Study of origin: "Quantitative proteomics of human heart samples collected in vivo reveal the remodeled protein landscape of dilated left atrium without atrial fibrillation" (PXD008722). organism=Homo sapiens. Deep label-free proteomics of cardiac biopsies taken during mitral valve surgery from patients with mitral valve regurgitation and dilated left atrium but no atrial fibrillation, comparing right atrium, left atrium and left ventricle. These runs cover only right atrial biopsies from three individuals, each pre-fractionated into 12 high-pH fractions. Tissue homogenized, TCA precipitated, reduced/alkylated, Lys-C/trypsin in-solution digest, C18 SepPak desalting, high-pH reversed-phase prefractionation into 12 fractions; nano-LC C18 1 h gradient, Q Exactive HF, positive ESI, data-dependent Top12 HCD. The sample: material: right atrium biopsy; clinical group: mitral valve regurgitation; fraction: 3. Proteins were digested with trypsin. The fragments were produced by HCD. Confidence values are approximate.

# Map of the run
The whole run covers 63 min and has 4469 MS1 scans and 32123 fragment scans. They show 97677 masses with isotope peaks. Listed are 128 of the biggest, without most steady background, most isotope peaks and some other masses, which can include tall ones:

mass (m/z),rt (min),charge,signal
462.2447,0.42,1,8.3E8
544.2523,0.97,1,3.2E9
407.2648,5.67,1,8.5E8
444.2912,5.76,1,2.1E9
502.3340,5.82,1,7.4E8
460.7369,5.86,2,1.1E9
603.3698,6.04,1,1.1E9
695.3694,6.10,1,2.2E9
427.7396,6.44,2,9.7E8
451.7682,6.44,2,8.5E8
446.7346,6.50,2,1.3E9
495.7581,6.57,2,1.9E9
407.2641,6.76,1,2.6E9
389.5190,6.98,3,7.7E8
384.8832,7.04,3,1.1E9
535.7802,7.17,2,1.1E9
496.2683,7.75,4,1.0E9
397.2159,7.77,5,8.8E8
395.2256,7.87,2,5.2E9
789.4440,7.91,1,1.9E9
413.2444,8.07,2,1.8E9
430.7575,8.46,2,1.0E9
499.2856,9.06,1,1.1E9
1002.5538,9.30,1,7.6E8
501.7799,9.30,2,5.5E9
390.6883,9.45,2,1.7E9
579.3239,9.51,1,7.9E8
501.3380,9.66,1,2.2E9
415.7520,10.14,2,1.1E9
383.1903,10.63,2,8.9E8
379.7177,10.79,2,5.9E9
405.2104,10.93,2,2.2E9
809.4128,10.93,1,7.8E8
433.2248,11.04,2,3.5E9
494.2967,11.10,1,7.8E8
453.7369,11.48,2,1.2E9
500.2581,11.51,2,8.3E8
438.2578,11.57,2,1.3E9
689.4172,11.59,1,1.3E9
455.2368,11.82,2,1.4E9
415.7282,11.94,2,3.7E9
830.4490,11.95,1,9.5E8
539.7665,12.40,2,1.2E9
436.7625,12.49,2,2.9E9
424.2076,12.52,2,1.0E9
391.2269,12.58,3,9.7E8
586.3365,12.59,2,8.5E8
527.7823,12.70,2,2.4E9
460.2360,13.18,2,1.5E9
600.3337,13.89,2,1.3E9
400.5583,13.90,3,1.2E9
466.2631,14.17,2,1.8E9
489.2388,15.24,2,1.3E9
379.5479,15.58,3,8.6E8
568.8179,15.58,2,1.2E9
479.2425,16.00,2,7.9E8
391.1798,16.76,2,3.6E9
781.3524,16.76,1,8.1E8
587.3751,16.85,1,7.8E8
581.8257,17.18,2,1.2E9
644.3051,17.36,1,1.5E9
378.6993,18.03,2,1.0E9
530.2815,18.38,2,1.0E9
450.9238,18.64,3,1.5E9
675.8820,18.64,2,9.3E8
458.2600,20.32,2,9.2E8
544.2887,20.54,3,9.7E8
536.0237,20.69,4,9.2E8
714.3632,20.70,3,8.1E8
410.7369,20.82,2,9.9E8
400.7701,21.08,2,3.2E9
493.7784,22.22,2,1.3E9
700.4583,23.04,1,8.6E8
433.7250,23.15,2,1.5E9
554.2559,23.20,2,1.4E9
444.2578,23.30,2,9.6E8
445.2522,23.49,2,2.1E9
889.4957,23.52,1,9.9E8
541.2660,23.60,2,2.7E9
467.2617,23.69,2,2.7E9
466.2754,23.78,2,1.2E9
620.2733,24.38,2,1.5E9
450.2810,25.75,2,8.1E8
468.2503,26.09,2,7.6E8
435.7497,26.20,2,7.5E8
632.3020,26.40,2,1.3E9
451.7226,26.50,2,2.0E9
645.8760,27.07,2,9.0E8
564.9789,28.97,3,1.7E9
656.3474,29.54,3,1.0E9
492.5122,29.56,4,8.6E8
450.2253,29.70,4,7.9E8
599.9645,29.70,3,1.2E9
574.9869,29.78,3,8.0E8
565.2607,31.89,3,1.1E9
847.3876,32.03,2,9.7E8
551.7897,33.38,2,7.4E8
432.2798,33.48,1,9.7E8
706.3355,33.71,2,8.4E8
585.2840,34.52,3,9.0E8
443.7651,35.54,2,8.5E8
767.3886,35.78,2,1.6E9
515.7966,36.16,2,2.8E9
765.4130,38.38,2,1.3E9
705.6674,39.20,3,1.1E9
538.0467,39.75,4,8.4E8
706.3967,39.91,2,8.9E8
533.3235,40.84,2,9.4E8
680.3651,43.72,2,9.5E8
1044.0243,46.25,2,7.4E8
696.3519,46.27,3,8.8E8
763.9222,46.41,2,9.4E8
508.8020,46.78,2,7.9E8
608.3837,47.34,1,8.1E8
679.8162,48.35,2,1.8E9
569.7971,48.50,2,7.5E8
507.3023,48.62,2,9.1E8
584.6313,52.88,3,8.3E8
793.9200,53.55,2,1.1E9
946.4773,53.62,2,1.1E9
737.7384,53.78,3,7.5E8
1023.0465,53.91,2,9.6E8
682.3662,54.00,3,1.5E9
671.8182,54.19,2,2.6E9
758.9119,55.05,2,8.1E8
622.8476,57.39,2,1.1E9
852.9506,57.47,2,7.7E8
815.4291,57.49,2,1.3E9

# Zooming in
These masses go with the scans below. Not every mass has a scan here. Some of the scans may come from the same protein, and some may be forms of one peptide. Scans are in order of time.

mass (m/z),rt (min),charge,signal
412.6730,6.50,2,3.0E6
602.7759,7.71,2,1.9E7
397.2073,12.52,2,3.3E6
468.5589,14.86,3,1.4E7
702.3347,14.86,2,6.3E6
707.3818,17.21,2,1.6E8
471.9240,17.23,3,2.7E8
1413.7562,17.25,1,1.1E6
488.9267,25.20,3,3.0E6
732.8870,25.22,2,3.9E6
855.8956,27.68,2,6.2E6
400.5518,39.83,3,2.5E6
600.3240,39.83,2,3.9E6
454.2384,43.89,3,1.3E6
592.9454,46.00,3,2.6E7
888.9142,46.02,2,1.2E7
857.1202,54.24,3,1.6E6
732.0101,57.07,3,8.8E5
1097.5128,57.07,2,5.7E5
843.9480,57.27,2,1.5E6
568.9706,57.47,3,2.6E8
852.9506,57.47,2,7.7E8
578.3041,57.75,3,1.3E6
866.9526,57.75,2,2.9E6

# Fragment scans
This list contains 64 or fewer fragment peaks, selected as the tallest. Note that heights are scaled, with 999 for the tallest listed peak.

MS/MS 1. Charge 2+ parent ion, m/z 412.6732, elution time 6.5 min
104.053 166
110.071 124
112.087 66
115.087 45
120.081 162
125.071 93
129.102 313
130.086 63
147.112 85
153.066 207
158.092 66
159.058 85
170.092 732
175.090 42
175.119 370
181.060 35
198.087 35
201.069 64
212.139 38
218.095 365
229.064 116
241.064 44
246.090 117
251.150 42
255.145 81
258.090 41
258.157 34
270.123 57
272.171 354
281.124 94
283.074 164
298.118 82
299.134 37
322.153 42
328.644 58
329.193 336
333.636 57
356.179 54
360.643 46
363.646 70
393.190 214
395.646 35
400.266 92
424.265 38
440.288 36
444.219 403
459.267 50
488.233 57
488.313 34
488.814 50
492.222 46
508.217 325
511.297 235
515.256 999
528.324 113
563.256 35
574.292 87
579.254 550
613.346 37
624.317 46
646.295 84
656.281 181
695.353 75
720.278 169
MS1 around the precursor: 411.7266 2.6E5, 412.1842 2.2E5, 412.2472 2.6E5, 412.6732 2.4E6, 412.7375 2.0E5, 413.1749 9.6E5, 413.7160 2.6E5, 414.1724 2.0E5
Interpreted peaks:
imm M 104.053
imm R-NH3 112.087
y1-NH3 158.092
y1 175.119
a2 218.095
b2-NH3 229.064
b2 246.090
y2-CH4SO 258.157
y5-H2O++ 281.124
y2 322.153
y3-CH4SO 329.193
y3 393.190
y4-CH4SO 444.219
y4 508.217
y5-CH4SO 515.256
y5 579.254
y6-CH4SO 646.295
Sequence: NMADAM[Oxidation]R - 0.99
Protein: ATP-citrate synthase (ACLY, P53396)

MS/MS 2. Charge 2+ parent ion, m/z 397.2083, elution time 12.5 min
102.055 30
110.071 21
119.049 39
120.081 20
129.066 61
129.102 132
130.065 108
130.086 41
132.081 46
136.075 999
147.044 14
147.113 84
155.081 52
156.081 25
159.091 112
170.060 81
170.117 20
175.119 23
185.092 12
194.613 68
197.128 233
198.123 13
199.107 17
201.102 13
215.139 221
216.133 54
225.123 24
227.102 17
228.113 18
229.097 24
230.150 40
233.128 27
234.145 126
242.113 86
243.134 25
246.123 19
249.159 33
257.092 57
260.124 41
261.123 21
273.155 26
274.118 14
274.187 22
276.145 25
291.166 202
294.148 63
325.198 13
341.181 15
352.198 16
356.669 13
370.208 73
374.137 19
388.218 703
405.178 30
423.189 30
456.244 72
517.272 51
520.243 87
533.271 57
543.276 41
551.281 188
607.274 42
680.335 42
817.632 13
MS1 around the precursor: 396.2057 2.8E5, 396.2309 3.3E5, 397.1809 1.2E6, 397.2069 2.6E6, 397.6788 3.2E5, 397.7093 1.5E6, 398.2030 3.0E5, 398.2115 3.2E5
Interpreted peaks:
a1 102.055
y1-H2O 129.102
y1-NH3 130.086
imm Y 136.075
y1 147.113
internal-PG 155.081
y4++ 194.613
a2 215.139
y2-H2O 216.133
b2-H2O 225.123
internal-YP-CO 233.128
y2 234.145
internal-PGS 242.113
b2 243.134
internal-YP 261.123
y3-H2O 273.155
y5++ 276.145
y3 291.166
y4-H2O 370.208
y4 388.218
internal-YPGS 405.178
y5-H2O 533.271
y5 551.281
Sequence: EIYPGSK - 0.98
Protein: Magnesium-dependent phosphatase 1 (MDP1, Q86V88)

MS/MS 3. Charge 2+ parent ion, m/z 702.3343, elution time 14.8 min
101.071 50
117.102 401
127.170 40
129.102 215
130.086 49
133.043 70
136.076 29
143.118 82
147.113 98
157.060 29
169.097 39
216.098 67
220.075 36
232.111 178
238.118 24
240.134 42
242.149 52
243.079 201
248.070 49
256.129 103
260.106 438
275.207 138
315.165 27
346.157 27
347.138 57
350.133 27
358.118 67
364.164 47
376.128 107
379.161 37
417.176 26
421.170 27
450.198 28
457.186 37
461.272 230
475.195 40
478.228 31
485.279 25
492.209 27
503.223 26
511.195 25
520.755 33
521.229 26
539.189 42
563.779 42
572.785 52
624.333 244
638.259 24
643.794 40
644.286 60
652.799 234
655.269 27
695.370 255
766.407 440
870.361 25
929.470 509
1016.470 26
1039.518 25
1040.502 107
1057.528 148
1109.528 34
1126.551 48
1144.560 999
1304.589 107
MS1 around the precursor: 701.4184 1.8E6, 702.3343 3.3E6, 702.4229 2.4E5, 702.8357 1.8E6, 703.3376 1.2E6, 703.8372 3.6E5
Interpreted peaks:
imm Q 101.071
y1-H2O 129.102
y1-NH3 130.086
imm C(cam) 133.043
imm Y 136.076
y1 147.113
internal-SQ 216.098
internal-C[Carbamidomethyl]S-CO 220.075
a2 232.111
internal-C[Carbamidomethyl]S 248.070
b2 260.106
y2 275.207
internal-GEK 315.165
b3 347.138
internal-YGE 350.133
internal-C[Carbamidomethyl]SQ-H2O 358.118
internal-C[Carbamidomethyl]SQ 376.128
internal-SQY 379.161
internal-AYGE 421.170
internal-SQYA 450.198
b4-H2O 457.186
y4 461.272
b4 475.195
internal-YGEK 478.228
y9-NH3++ 520.755
internal-C[Carbamidomethyl]SQY 539.189
y10-H2O++ 563.779
y10++ 572.785
y5 624.333
b5 638.259
y11-H2O++ 643.794
y11-NH3++ 644.286
y11++ 652.799
y6 695.370
y7 766.407
y8 929.470
y9-H2O 1039.518
y9-NH3 1040.502
y9 1057.528
y10-H2O 1126.551
y10 1144.560
y11 1304.589
Sequence: VC[Carbamidomethyl]SQYAAYGEKK - 0.99
Protein: Vitamin D-binding protein (GC, P02774)

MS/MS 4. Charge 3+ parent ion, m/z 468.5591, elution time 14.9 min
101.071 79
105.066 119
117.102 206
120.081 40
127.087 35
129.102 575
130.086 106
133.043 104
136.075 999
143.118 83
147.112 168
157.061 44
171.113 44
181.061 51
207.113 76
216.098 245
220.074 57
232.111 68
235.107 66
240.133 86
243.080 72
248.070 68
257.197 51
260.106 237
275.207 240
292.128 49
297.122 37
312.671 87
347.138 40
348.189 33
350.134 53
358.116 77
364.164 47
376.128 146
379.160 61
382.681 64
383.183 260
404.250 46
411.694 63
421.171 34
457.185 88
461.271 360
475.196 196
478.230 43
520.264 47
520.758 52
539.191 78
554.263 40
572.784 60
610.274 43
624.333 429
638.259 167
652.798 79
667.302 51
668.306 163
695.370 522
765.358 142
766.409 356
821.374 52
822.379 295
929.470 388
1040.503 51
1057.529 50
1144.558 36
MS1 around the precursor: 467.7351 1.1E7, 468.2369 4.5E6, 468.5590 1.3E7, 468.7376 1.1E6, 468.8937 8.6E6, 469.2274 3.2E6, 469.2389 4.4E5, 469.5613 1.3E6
Same neutral mass as scan 3, in a different charge state and at about the same time. Recurring here: that scan's y5, y6, y7, y8, y9, y10, y10++ and y11++.
Interpreted peaks:
imm Q 101.071
y1-H2O 129.102
y1-NH3 130.086
imm C(cam) 133.043
imm Y 136.075
y1 147.112
internal-YA-CO 207.113
internal-SQ 216.098
internal-C[Carbamidomethyl]S-CO 220.074
a2 232.111
internal-YA 235.107
internal-C[Carbamidomethyl]S 248.070
y2-H2O 257.197
b2 260.106
y2 275.207
internal-QY 292.128
y5++ 312.671
b3 347.138
y6++ 348.189
internal-YGE 350.134
internal-C[Carbamidomethyl]SQ-H2O 358.116
internal-C[Carbamidomethyl]SQ 376.128
internal-SQY 379.160
y3 404.250
internal-AYGE 421.171
b4-H2O 457.185
y4 461.271
b4 475.196
internal-YGEK 478.230
y9-H2O++ 520.264
y9-NH3++ 520.758
internal-C[Carbamidomethyl]SQY 539.191
y10++ 572.784
y5 624.333
b5 638.259
y11++ 652.798
y6 695.370
y7 766.409
y8 929.470
y9-NH3 1040.503
y9 1057.529
y10 1144.558
Sequence: VC[Carbamidomethyl]SQYAAYGEKK - 0.99
Protein: Vitamin D-binding protein (GC, P02774)

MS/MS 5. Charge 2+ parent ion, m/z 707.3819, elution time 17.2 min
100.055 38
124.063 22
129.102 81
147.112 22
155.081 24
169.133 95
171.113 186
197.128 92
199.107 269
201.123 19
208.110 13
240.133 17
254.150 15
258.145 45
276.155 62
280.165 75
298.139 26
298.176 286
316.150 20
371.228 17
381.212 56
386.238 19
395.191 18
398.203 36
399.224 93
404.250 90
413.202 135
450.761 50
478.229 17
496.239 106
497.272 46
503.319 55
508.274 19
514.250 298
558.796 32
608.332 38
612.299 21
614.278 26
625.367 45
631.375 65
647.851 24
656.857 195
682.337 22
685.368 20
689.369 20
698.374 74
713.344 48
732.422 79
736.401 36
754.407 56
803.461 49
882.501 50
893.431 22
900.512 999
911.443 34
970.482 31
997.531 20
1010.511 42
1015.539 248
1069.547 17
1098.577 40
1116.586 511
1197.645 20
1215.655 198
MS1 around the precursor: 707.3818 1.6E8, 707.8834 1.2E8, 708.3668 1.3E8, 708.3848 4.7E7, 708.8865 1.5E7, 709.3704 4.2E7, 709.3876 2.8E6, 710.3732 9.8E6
Interpreted peaks:
y1-H2O 129.102
y1 147.112
internal-PV-CO 169.133
a2 171.113
internal-PV 197.128
b2 199.107
internal-VT 201.123
y2-H2O 258.145
y2 276.155
b3-H2O 280.165
internal-VTD-H2O 298.139
b3 298.176
internal-VTD 316.150
a4 371.228
b4-H2O 381.212
y3-H2O 386.238
internal-PATGA 398.203
b4 399.224
y3 404.250
internal-PVTD 413.202
y9++ 450.761
b5-H2O 496.239
internal-PATGAV 497.272
y4 503.319
y10++ 508.274
b5 514.250
y11++ 558.796
y12++ 608.332
y6 631.375
y13-H2O++ 647.851
y13++ 656.857
b7 682.337
precursor-H2O++ 698.374
y7 732.422
y8 803.461
y9-H2O 882.501
b10-H2O 893.431
y9 900.512
b10 911.443
y10-H2O 997.531
b11 1010.511
y10 1015.539
y11-H2O 1098.577
y11 1116.586
y12-H2O 1197.645
y12 1215.655
Sequence: TPVTDPATGAVKEK - 0.99
Protein: Very long-chain specific acyl-CoA dehydrogenase, mitochondrial (ACADVL, P49748)

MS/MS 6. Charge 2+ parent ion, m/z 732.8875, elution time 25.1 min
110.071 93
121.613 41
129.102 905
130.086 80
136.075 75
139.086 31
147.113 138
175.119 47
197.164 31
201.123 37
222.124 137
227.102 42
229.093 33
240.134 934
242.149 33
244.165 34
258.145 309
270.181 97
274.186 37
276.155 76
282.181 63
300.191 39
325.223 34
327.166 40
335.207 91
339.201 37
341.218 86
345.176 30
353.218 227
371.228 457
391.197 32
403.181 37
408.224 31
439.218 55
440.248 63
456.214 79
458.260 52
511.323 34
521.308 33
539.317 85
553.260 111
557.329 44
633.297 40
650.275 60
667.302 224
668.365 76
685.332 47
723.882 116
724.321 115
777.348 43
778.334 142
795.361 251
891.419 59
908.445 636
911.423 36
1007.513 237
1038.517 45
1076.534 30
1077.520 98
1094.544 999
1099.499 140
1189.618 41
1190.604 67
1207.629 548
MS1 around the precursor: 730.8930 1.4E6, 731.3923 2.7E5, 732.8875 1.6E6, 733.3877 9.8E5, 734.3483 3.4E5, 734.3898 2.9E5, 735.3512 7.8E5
Interpreted peaks:
y1-H2O 129.102
y1-NH3 130.086
imm Y 136.075
y1 147.113
internal-IS 201.123
internal-NN 229.093
b2-H2O 240.134
internal-LQ 242.149
b2 258.145
y2 276.155
internal-ISV-H2O 282.181
internal-ISV 300.191
internal-VLQ 341.218
b3-H2O 353.218
b3 371.228
y3 439.218
b4-H2O 440.248
b4 458.260
b5-H2O 539.317
y4 553.260
b5 557.329
y5-NH3 650.275
y5 667.302
y11++ 668.365
precursor-H2O++ 723.882
y6-H2O 777.348
y6-NH3 778.334
y6 795.361
y7-NH3 891.419
y7 908.445
y8 1007.513
y9-H2O 1076.534
y9-NH3 1077.520
y9 1094.544
b10 1189.618
y10-NH3 1190.604
y10 1207.629
Sequence: EKISVLQNNYEK - 0.99
Protein: Early endosome antigen 1 (EEA1, Q15075)

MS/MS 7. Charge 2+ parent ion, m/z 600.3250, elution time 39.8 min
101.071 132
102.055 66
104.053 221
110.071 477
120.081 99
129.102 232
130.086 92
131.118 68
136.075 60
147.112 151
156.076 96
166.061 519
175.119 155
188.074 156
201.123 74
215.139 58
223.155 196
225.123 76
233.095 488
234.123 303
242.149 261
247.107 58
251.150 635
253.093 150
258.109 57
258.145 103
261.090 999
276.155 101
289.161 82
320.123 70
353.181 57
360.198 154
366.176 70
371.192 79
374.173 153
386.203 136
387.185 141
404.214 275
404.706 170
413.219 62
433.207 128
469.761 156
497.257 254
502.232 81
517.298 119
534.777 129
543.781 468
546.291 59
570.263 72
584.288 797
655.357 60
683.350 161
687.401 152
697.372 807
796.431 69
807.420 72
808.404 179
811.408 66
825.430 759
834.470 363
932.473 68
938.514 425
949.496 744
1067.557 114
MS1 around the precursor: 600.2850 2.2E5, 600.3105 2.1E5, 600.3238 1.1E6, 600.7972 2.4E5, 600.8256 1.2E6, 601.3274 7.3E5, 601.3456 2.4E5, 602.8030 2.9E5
Interpreted peaks:
imm Q 101.071
imm E 102.055
imm H 110.071
imm F 120.081
y1-H2O 129.102
y1-NH3 130.086
y1 147.112
a2 223.155
b2 251.150
y2-H2O 258.145
y2 276.155
internal-N[Deamidated]FG 320.123
internal-IQE-H2O 353.181
b3 366.176
internal-IQE 371.192
y3-H2O 386.203
y3-NH3 387.185
y3 404.214
internal-N[Deamidated]FGL 433.207
y4 517.298
y9-H2O++ 534.777
y9++ 543.781
b5 570.263
a6 655.357
b6 683.350
y6 687.401
b7 796.431
y7 834.470
y8-NH3 932.473
y8 949.496
Sequence: IHN[Deamidated]FGLIQEK - 0.99
Protein: Very long-chain specific acyl-CoA dehydrogenase, mitochondrial (ACADVL, P49748)

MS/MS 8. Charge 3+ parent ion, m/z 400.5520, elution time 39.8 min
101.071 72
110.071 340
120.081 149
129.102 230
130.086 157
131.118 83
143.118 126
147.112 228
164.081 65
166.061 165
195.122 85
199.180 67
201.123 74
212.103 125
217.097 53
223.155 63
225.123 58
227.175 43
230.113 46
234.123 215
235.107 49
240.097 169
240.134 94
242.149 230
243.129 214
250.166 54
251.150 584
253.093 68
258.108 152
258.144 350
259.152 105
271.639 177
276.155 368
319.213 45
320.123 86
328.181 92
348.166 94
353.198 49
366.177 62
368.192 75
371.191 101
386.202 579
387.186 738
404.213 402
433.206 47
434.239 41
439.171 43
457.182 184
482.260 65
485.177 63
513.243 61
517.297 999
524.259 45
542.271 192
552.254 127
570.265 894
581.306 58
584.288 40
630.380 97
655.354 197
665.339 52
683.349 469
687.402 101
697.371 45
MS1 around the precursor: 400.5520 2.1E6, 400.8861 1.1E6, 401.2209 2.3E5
The same neutral mass as scan 7, in a different charge state and at about the same time. Shared peaks include scan 7's b3, b5, b6, y1, y2, y3, y4 and y6.
Interpreted peaks:
imm Q 101.071
imm H 110.071
imm F 120.081
y1-H2O 129.102
y1-NH3 130.086
y1 147.112
internal-LI-CO 199.180
a2 223.155
internal-LI 227.175
internal-QE-CO 230.113
internal-QE-H2O 240.097
internal-IQ 242.149
b2 251.150
internal-HN[Deamidated] 253.093
internal-QE 258.108
y2-H2O 258.144
y4++ 259.152
y2 276.155
internal-N[Deamidated]FG 320.123
b3-H2O 348.166
b3 366.177
internal-IQE 371.191
y3-H2O 386.202
y3-NH3 387.186
y3 404.213
internal-N[Deamidated]FGL 433.206
internal-HN[Deamidated]FG 457.182
b4 513.243
y4 517.297
a5 542.271
b5-H2O 552.254
b5 570.265
y5 630.380
a6 655.354
b6-H2O 665.339
b6 683.349
y6 687.402
Sequence: IHN[Deamidated]FGLIQEK - 0.99
Protein: Very long-chain specific acyl-CoA dehydrogenase, mitochondrial (ACADVL, P49748)

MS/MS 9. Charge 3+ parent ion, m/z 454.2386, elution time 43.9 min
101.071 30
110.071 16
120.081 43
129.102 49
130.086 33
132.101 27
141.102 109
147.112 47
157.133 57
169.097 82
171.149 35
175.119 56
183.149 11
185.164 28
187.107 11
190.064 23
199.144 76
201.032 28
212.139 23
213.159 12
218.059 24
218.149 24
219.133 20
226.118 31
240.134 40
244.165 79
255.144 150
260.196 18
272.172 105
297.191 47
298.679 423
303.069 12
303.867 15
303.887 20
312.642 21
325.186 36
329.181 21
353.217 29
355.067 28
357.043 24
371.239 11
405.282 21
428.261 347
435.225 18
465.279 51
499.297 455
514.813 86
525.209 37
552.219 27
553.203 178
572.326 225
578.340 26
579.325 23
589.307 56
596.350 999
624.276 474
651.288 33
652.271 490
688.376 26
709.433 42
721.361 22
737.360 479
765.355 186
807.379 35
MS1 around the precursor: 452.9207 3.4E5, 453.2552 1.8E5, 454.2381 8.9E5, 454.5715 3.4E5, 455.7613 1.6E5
Interpreted peaks: -
Sequence: unassigned

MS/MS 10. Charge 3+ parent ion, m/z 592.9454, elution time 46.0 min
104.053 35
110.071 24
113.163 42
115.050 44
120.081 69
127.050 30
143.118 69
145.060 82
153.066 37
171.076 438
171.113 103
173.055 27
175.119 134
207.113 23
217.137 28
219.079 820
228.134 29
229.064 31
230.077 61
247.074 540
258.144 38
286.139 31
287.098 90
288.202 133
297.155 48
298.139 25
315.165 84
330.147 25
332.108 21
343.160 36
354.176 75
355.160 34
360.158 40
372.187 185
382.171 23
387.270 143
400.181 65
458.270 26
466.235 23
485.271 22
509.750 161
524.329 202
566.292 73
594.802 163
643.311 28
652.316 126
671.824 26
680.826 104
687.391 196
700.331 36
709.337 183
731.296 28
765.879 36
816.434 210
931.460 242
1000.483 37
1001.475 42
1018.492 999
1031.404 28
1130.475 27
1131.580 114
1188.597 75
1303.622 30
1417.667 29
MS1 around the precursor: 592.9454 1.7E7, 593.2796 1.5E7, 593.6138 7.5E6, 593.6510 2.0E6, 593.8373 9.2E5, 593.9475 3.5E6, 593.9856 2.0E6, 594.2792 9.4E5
Interpreted peaks:
imm M 104.053
imm H 110.071
internal-GG 115.050
internal-LG-CO 143.118
internal-GN[Deamidated]-CO 145.060
internal-LG 171.113
internal-GN[Deamidated] 173.055
y1 175.119
a2 219.079
internal-LGG 228.134
b2-H2O 229.064
internal-GGN[Deamidated] 230.077
b2 247.074
internal-GIS 258.144
internal-N[Deamidated]GI 286.139
internal-GGN[Deamidated]G 287.098
y2 288.202
internal-SDE 332.108
internal-LGGN[Deamidated] 343.160
b3 360.158
y3 387.270
y7++ 466.235
y8++ 509.750
y4 524.329
y9++ 566.292
y10++ 594.802
y11-H2O++ 643.311
y11++ 652.316
y12-H2O++ 671.824
y12++ 680.826
y5 687.391
y13-H2O++ 700.331
y13++ 709.337
y14++ 765.879
y6 816.434
y7 931.460
y8-H2O 1000.483
y8-NH3 1001.475
y8 1018.492
y9 1131.580
y10 1188.597
y11 1303.622
y13 1417.667
Sequence: DMLGGN[Deamidated]GISDEYHVIR - 0.99
Protein: Glutaryl-CoA dehydrogenase, mitochondrial (GCDH, Q92947)

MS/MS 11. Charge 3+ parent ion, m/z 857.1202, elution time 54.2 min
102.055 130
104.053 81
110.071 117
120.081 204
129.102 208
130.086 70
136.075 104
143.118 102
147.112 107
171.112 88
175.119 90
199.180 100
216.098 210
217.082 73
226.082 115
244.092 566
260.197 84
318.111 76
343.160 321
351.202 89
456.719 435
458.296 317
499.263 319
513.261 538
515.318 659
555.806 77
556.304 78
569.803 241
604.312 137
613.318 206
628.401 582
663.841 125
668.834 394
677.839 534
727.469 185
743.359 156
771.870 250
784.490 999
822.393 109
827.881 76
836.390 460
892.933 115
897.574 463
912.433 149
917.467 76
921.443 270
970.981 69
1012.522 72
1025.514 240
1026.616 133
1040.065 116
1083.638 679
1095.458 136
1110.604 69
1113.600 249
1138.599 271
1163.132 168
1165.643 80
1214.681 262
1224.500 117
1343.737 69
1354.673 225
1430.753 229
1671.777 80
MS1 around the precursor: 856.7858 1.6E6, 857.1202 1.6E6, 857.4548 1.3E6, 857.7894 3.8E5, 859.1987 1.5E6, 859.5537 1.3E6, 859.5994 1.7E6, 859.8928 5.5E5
Interpreted peaks:
imm E 102.055
imm M 104.053
imm H 110.071
imm F 120.081
y1-H2O 129.102
y1-NH3 130.086
internal-LG-CO 143.118
y1 147.112
internal-LG 171.112
a2 216.098
internal-SE 217.082
b2-H2O 226.082
b2 244.092
y2 260.197
internal-EMG 318.111
b3 343.160
b7++ 456.719
y4 458.296
b8++ 513.261
y5 515.318
b9++ 569.803
b10-H2O++ 604.312
b10++ 613.318
y6 628.401
b11-H2O++ 668.834
b11++ 677.839
y7 727.469
b12++ 743.359
b13++ 771.870
y8 784.490
b14-NH3++ 827.881
b14++ 836.390
b15++ 892.933
y9 897.574
b7 912.433
b16++ 921.443
b17++ 970.981
b8 1025.514
y10 1026.616
y19++ 1040.065
y11 1083.638
a9 1110.604
y20++ 1113.600
b9 1138.599
y21++ 1163.132
y12 1214.681
b11 1354.673
y14 1430.753
b14 1671.777
Sequence: NEVFHREIISEMGELGVLGPTIK via the M+1 peak - 0.99
Protein: Glutaryl-CoA dehydrogenase, mitochondrial (GCDH, Q92947)

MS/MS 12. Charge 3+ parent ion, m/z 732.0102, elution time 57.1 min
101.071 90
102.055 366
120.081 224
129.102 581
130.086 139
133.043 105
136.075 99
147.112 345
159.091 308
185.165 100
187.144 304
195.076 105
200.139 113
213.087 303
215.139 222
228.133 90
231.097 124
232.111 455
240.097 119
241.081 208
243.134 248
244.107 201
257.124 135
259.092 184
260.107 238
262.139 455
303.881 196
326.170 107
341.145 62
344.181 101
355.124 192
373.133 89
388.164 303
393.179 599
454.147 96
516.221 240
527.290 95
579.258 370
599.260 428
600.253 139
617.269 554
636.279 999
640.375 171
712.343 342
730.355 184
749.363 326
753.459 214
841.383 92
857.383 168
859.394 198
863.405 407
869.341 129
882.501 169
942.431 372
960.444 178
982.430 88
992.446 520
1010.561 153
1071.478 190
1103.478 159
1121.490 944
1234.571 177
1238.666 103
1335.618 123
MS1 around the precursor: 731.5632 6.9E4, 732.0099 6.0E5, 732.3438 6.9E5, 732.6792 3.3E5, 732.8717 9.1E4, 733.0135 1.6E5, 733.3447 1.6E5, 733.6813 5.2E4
Interpreted peaks:
imm Q 101.071
imm E 102.055
y1-H2O 129.102
y1-NH3 130.086
a1 133.043
y1 147.112
imm W 159.091
internal-TI-CO 187.144
internal-VQ-CO 200.139
internal-ET-H2O 213.087
internal-TI 215.139
internal-VQ 228.133
internal-ET 231.097
a2 232.111
internal-EE-H2O 241.081
internal-IE 243.134
internal-GW 244.107
internal-QQ 257.124
internal-EE 259.092
b2 260.107
y2 262.139
internal-TIE-H2O 326.170
internal-TIE 344.181
internal-EEN-H2O 355.124
internal-EEN 373.133
b3 388.164
y3 393.179
b4 516.221
y4 579.258
b5-H2O 599.260
b5 617.269
y5 636.279
b6-H2O 712.343
b6 730.355
y6 749.363
b7-H2O 841.383
b7 859.394
y7 863.405
b8-H2O 942.431
b8 960.444
y8 992.446
y9-H2O 1103.478
y9 1121.490
y10 1234.571
y11 1335.618
Sequence: C[Carbamidomethyl]VQQTIETIEENIGWMDK - 0.99
Protein: Endoplasmic reticulum aminopeptidase 1 (ERAP1, Q9NZ08)

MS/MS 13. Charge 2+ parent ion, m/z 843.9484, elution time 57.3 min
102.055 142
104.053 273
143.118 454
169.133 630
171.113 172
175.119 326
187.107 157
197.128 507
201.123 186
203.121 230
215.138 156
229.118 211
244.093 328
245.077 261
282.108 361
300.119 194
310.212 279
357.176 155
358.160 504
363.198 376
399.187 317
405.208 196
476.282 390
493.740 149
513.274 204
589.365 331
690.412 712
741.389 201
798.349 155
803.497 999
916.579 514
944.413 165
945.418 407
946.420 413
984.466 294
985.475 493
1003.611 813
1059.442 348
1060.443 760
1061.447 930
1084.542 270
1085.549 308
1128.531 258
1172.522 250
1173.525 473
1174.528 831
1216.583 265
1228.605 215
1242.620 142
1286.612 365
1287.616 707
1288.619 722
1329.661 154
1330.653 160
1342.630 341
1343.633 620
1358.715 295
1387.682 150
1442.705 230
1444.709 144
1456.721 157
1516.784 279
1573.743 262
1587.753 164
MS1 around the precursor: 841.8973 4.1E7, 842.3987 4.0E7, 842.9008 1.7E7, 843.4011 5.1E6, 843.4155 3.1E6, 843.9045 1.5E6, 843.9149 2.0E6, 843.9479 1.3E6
Interpreted peaks:
imm E 102.055
a2 143.118
b2 171.113
y1 175.119
y3 363.198
y4 476.282
y5 589.365
y6 690.412
y7 803.497
y8 916.579
y9 1003.611
y12 1358.715
y14 1516.784
Sequence: GLGTD[Dehydrated]EESILTLLTSR - 0.65; else GLGTDE[Dehydrated]ESILTLLTSR - 0.10; else GLGTDEE[Dehydrated]SILTLLTSR - 0.10
Protein: Annexin A5 (ANXA5, P08758)

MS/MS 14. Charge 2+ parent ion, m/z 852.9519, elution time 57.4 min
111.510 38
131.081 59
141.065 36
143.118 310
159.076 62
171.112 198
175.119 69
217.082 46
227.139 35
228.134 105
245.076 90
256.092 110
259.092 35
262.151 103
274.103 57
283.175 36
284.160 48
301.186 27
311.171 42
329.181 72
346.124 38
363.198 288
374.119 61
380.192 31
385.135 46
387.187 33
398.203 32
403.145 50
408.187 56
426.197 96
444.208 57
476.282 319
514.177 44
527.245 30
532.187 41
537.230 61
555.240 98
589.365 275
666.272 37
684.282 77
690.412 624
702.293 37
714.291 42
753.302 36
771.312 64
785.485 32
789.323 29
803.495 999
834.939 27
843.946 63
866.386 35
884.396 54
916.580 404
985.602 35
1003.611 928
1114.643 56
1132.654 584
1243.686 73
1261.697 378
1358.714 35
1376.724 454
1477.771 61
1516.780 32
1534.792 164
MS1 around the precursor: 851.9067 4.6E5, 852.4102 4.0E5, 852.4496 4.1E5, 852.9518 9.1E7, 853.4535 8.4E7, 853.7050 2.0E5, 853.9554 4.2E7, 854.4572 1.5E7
Interpreted peaks:
internal-GT-CO 131.081
internal-GT-H2O 141.065
a2 143.118
internal-GT 159.076
b2 171.112
y1 175.119
internal-TD 217.082
b3 228.134
internal-DE 245.076
internal-GTD-H2O 256.092
internal-EE 259.092
y2 262.151
internal-GTD 274.103
a4 301.186
b4-H2O 311.171
b4 329.181
internal-TDE 346.124
y3 363.198
internal-DEE 374.119
internal-LGTD 387.187
internal-GTDE 403.145
b5-H2O 426.197
b5 444.208
y4 476.282
b6-H2O 555.240
y5 589.365
b7-H2O 684.282
y6 690.412
b7 702.293
b8-H2O 771.312
y7-H2O 785.485
b8 789.323
y7 803.495
precursor-H2O++ 843.946
b9-H2O 884.396
y8 916.580
y9-H2O 985.602
y9 1003.611
y10-H2O 1114.643
y10 1132.654
y11-H2O 1243.686
y11 1261.697
y12-H2O 1358.714
y12 1376.724
y13 1477.771
y14-H2O 1516.780
y14 1534.792
Sequence: GLGTDEESILTLLTSR - 0.99
Protein: Annexin A5 (ANXA5, P08758)

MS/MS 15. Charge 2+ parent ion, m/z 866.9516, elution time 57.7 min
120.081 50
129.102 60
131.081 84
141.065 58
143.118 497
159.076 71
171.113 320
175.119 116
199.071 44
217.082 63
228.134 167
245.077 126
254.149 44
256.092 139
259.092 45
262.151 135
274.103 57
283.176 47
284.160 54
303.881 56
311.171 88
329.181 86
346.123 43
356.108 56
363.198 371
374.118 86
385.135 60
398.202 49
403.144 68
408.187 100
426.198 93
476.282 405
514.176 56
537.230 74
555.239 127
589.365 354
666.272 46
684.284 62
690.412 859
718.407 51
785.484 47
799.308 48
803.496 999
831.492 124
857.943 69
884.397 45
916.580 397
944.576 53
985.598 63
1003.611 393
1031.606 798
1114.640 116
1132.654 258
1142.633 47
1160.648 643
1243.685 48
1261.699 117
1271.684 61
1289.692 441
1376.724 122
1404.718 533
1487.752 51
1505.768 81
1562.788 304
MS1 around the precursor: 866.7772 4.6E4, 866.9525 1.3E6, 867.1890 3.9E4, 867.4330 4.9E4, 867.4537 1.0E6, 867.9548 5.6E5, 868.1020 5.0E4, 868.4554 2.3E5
Compared with scan 14, this peptide measures about 28.00 Da heavier. Shared peaks include that scan's y1, y2, y3, y4, y5, y6, y7 and y8. Moved by the same mass: that scan's y9 to 1031.606, y10 to 1160.648, y11 to 1289.692, y12 to 1404.718, y13 to 1505.768.
Interpreted peaks:
internal-GT-CO 131.081
internal-GT-H2O 141.065
a2 143.118
internal-GT 159.076
b2 171.113
y1 175.119
internal-TD-H2O 199.071
internal-TD 217.082
b3 228.134
internal-DE 245.077
internal-GTD-H2O 256.092
internal-EE 259.092
y2 262.151
internal-GTD 274.103
b4-H2O 311.171
b4 329.181
internal-TDE 346.123
internal-DEE-H2O 356.108
y3 363.198
internal-DEE 374.118
internal-GTDE 403.144
b5-H2O 426.198
y4 476.282
b6-H2O 555.239
y5 589.365
b7-H2O 684.284
y6 690.412
y7-H2O 785.484
b8-H2O 799.308
y7 803.496
precursor-H2O++ 857.943
y8 916.580
y9 1031.606
y10-H2O 1142.633
y10 1160.648
y11-H2O 1271.684
y11 1289.692
y12 1404.718
y13-H2O 1487.752
y13 1505.768
y14 1562.788
Sequence: GLGTDEES[Formyl]ILTLLTSR - 0.90
Protein: Annexin A5 (ANXA5, P08758)

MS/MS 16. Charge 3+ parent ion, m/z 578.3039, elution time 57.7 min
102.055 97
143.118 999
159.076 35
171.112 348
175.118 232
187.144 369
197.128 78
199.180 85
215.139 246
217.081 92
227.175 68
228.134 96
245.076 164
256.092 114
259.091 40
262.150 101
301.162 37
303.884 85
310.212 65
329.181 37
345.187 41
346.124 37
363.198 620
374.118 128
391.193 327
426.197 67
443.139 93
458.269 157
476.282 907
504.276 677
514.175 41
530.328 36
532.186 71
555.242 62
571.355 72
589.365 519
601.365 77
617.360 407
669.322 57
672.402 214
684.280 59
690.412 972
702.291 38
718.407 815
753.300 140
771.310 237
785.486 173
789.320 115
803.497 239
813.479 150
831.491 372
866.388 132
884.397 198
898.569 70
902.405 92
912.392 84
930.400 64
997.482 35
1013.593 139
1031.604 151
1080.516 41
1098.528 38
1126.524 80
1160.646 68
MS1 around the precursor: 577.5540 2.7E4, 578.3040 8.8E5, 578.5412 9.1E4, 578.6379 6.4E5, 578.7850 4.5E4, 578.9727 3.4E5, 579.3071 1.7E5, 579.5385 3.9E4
The same neutral mass as scan 15, in a different charge state and at about the same time. A modification may sit on another residue here, which would move the fragments between the two sites. The peaks in common include that scan's b4, y1, y2, y3, y4, y5, y9 and y10.
Interpreted peaks:
imm E 102.055
a2 143.118
internal-GT 159.076
b2 171.112
y1 175.118
internal-LT-CO 187.144
internal-LT-H2O 197.128
internal-IL-CO 199.180
internal-LT 215.139
internal-TD 217.081
internal-IL 227.175
b3 228.134
internal-DE 245.076
internal-EE 259.091
y2 262.150
b4 329.181
y3-H2O 345.187
internal-TDE 346.124
y3 363.198
internal-DEE 374.118
b5-H2O 426.197
y4-H2O 458.269
y4 476.282
b6-H2O 555.242
y5-H2O 571.355
y5 589.365
b7-H2O 684.280
b7 702.291
y6 718.407
b8-H2O 771.310
b8 789.320
y7-H2O 813.479
y7 831.491
b9-H2O 884.397
b9 902.405
b10-H2O 997.482
y9-H2O 1013.593
y9 1031.604
b11-H2O 1126.524
y10 1160.646
Sequence: GLGTDEESILT[Formyl]LLTSR - 0.85
Protein: Annexin A5 (ANXA5, P08758)

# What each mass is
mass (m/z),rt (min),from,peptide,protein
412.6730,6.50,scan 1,NMADAM[Oxidation]R,ACLY
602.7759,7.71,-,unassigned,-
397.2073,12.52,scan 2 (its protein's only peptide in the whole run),EIYPGSK,MDP1 (rests on one peptide)
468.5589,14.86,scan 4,VC[Carbamidomethyl]SQYAAYGEKK,GC
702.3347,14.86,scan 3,VC[Carbamidomethyl]SQYAAYGEKK,GC
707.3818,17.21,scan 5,TPVTDPATGAVKEK,ACADVL
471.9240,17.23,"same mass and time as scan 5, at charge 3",TPVTDPATGAVKEK,ACADVL
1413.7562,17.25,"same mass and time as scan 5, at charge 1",TPVTDPATGAVKEK,ACADVL
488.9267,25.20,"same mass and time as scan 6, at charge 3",EKISVLQNNYEK,EEA1
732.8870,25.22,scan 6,EKISVLQNNYEK,EEA1
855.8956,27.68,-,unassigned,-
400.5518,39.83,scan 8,IHN[Deamidated]FGLIQEK,ACADVL
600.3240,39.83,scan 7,IHN[Deamidated]FGLIQEK,ACADVL
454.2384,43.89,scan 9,unassigned,-
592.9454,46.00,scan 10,DMLGGN[Deamidated]GISDEYHVIR,GCDH
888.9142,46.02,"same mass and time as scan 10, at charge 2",DMLGGN[Deamidated]GISDEYHVIR,GCDH
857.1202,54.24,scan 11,NEVFHREIISEMGELGVLGPTIK via the M+1 peak,GCDH
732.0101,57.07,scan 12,C[Carbamidomethyl]VQQTIETIEENIGWMDK,ERAP1
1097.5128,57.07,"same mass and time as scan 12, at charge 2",C[Carbamidomethyl]VQQTIETIEENIGWMDK,ERAP1
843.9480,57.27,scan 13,GLGTD[Dehydrated]EESILTLLTSR (site uncertain),ANXA5
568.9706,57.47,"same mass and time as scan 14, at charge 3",GLGTDEESILTLLTSR,ANXA5
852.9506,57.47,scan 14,GLGTDEESILTLLTSR,ANXA5
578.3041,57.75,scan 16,GLGTDEESILT[Formyl]LLTSR,ANXA5
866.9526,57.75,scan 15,GLGTDEES[Formyl]ILTLLTSR,ANXA5

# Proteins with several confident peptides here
- Scans 5, 7 and 8: 2 peptides of Very long-chain specific acyl-CoA dehydrogenase, mitochondrial (ACADVL, P49748). These scans cover residues 265-278 and 373-382 of its 655 residues.
- Scans 10 and 11: 2 peptides of Glutaryl-CoA dehydrogenase, mitochondrial (GCDH, Q92947). These scans cover residues 89-111 and 387-402 of its 438 residues.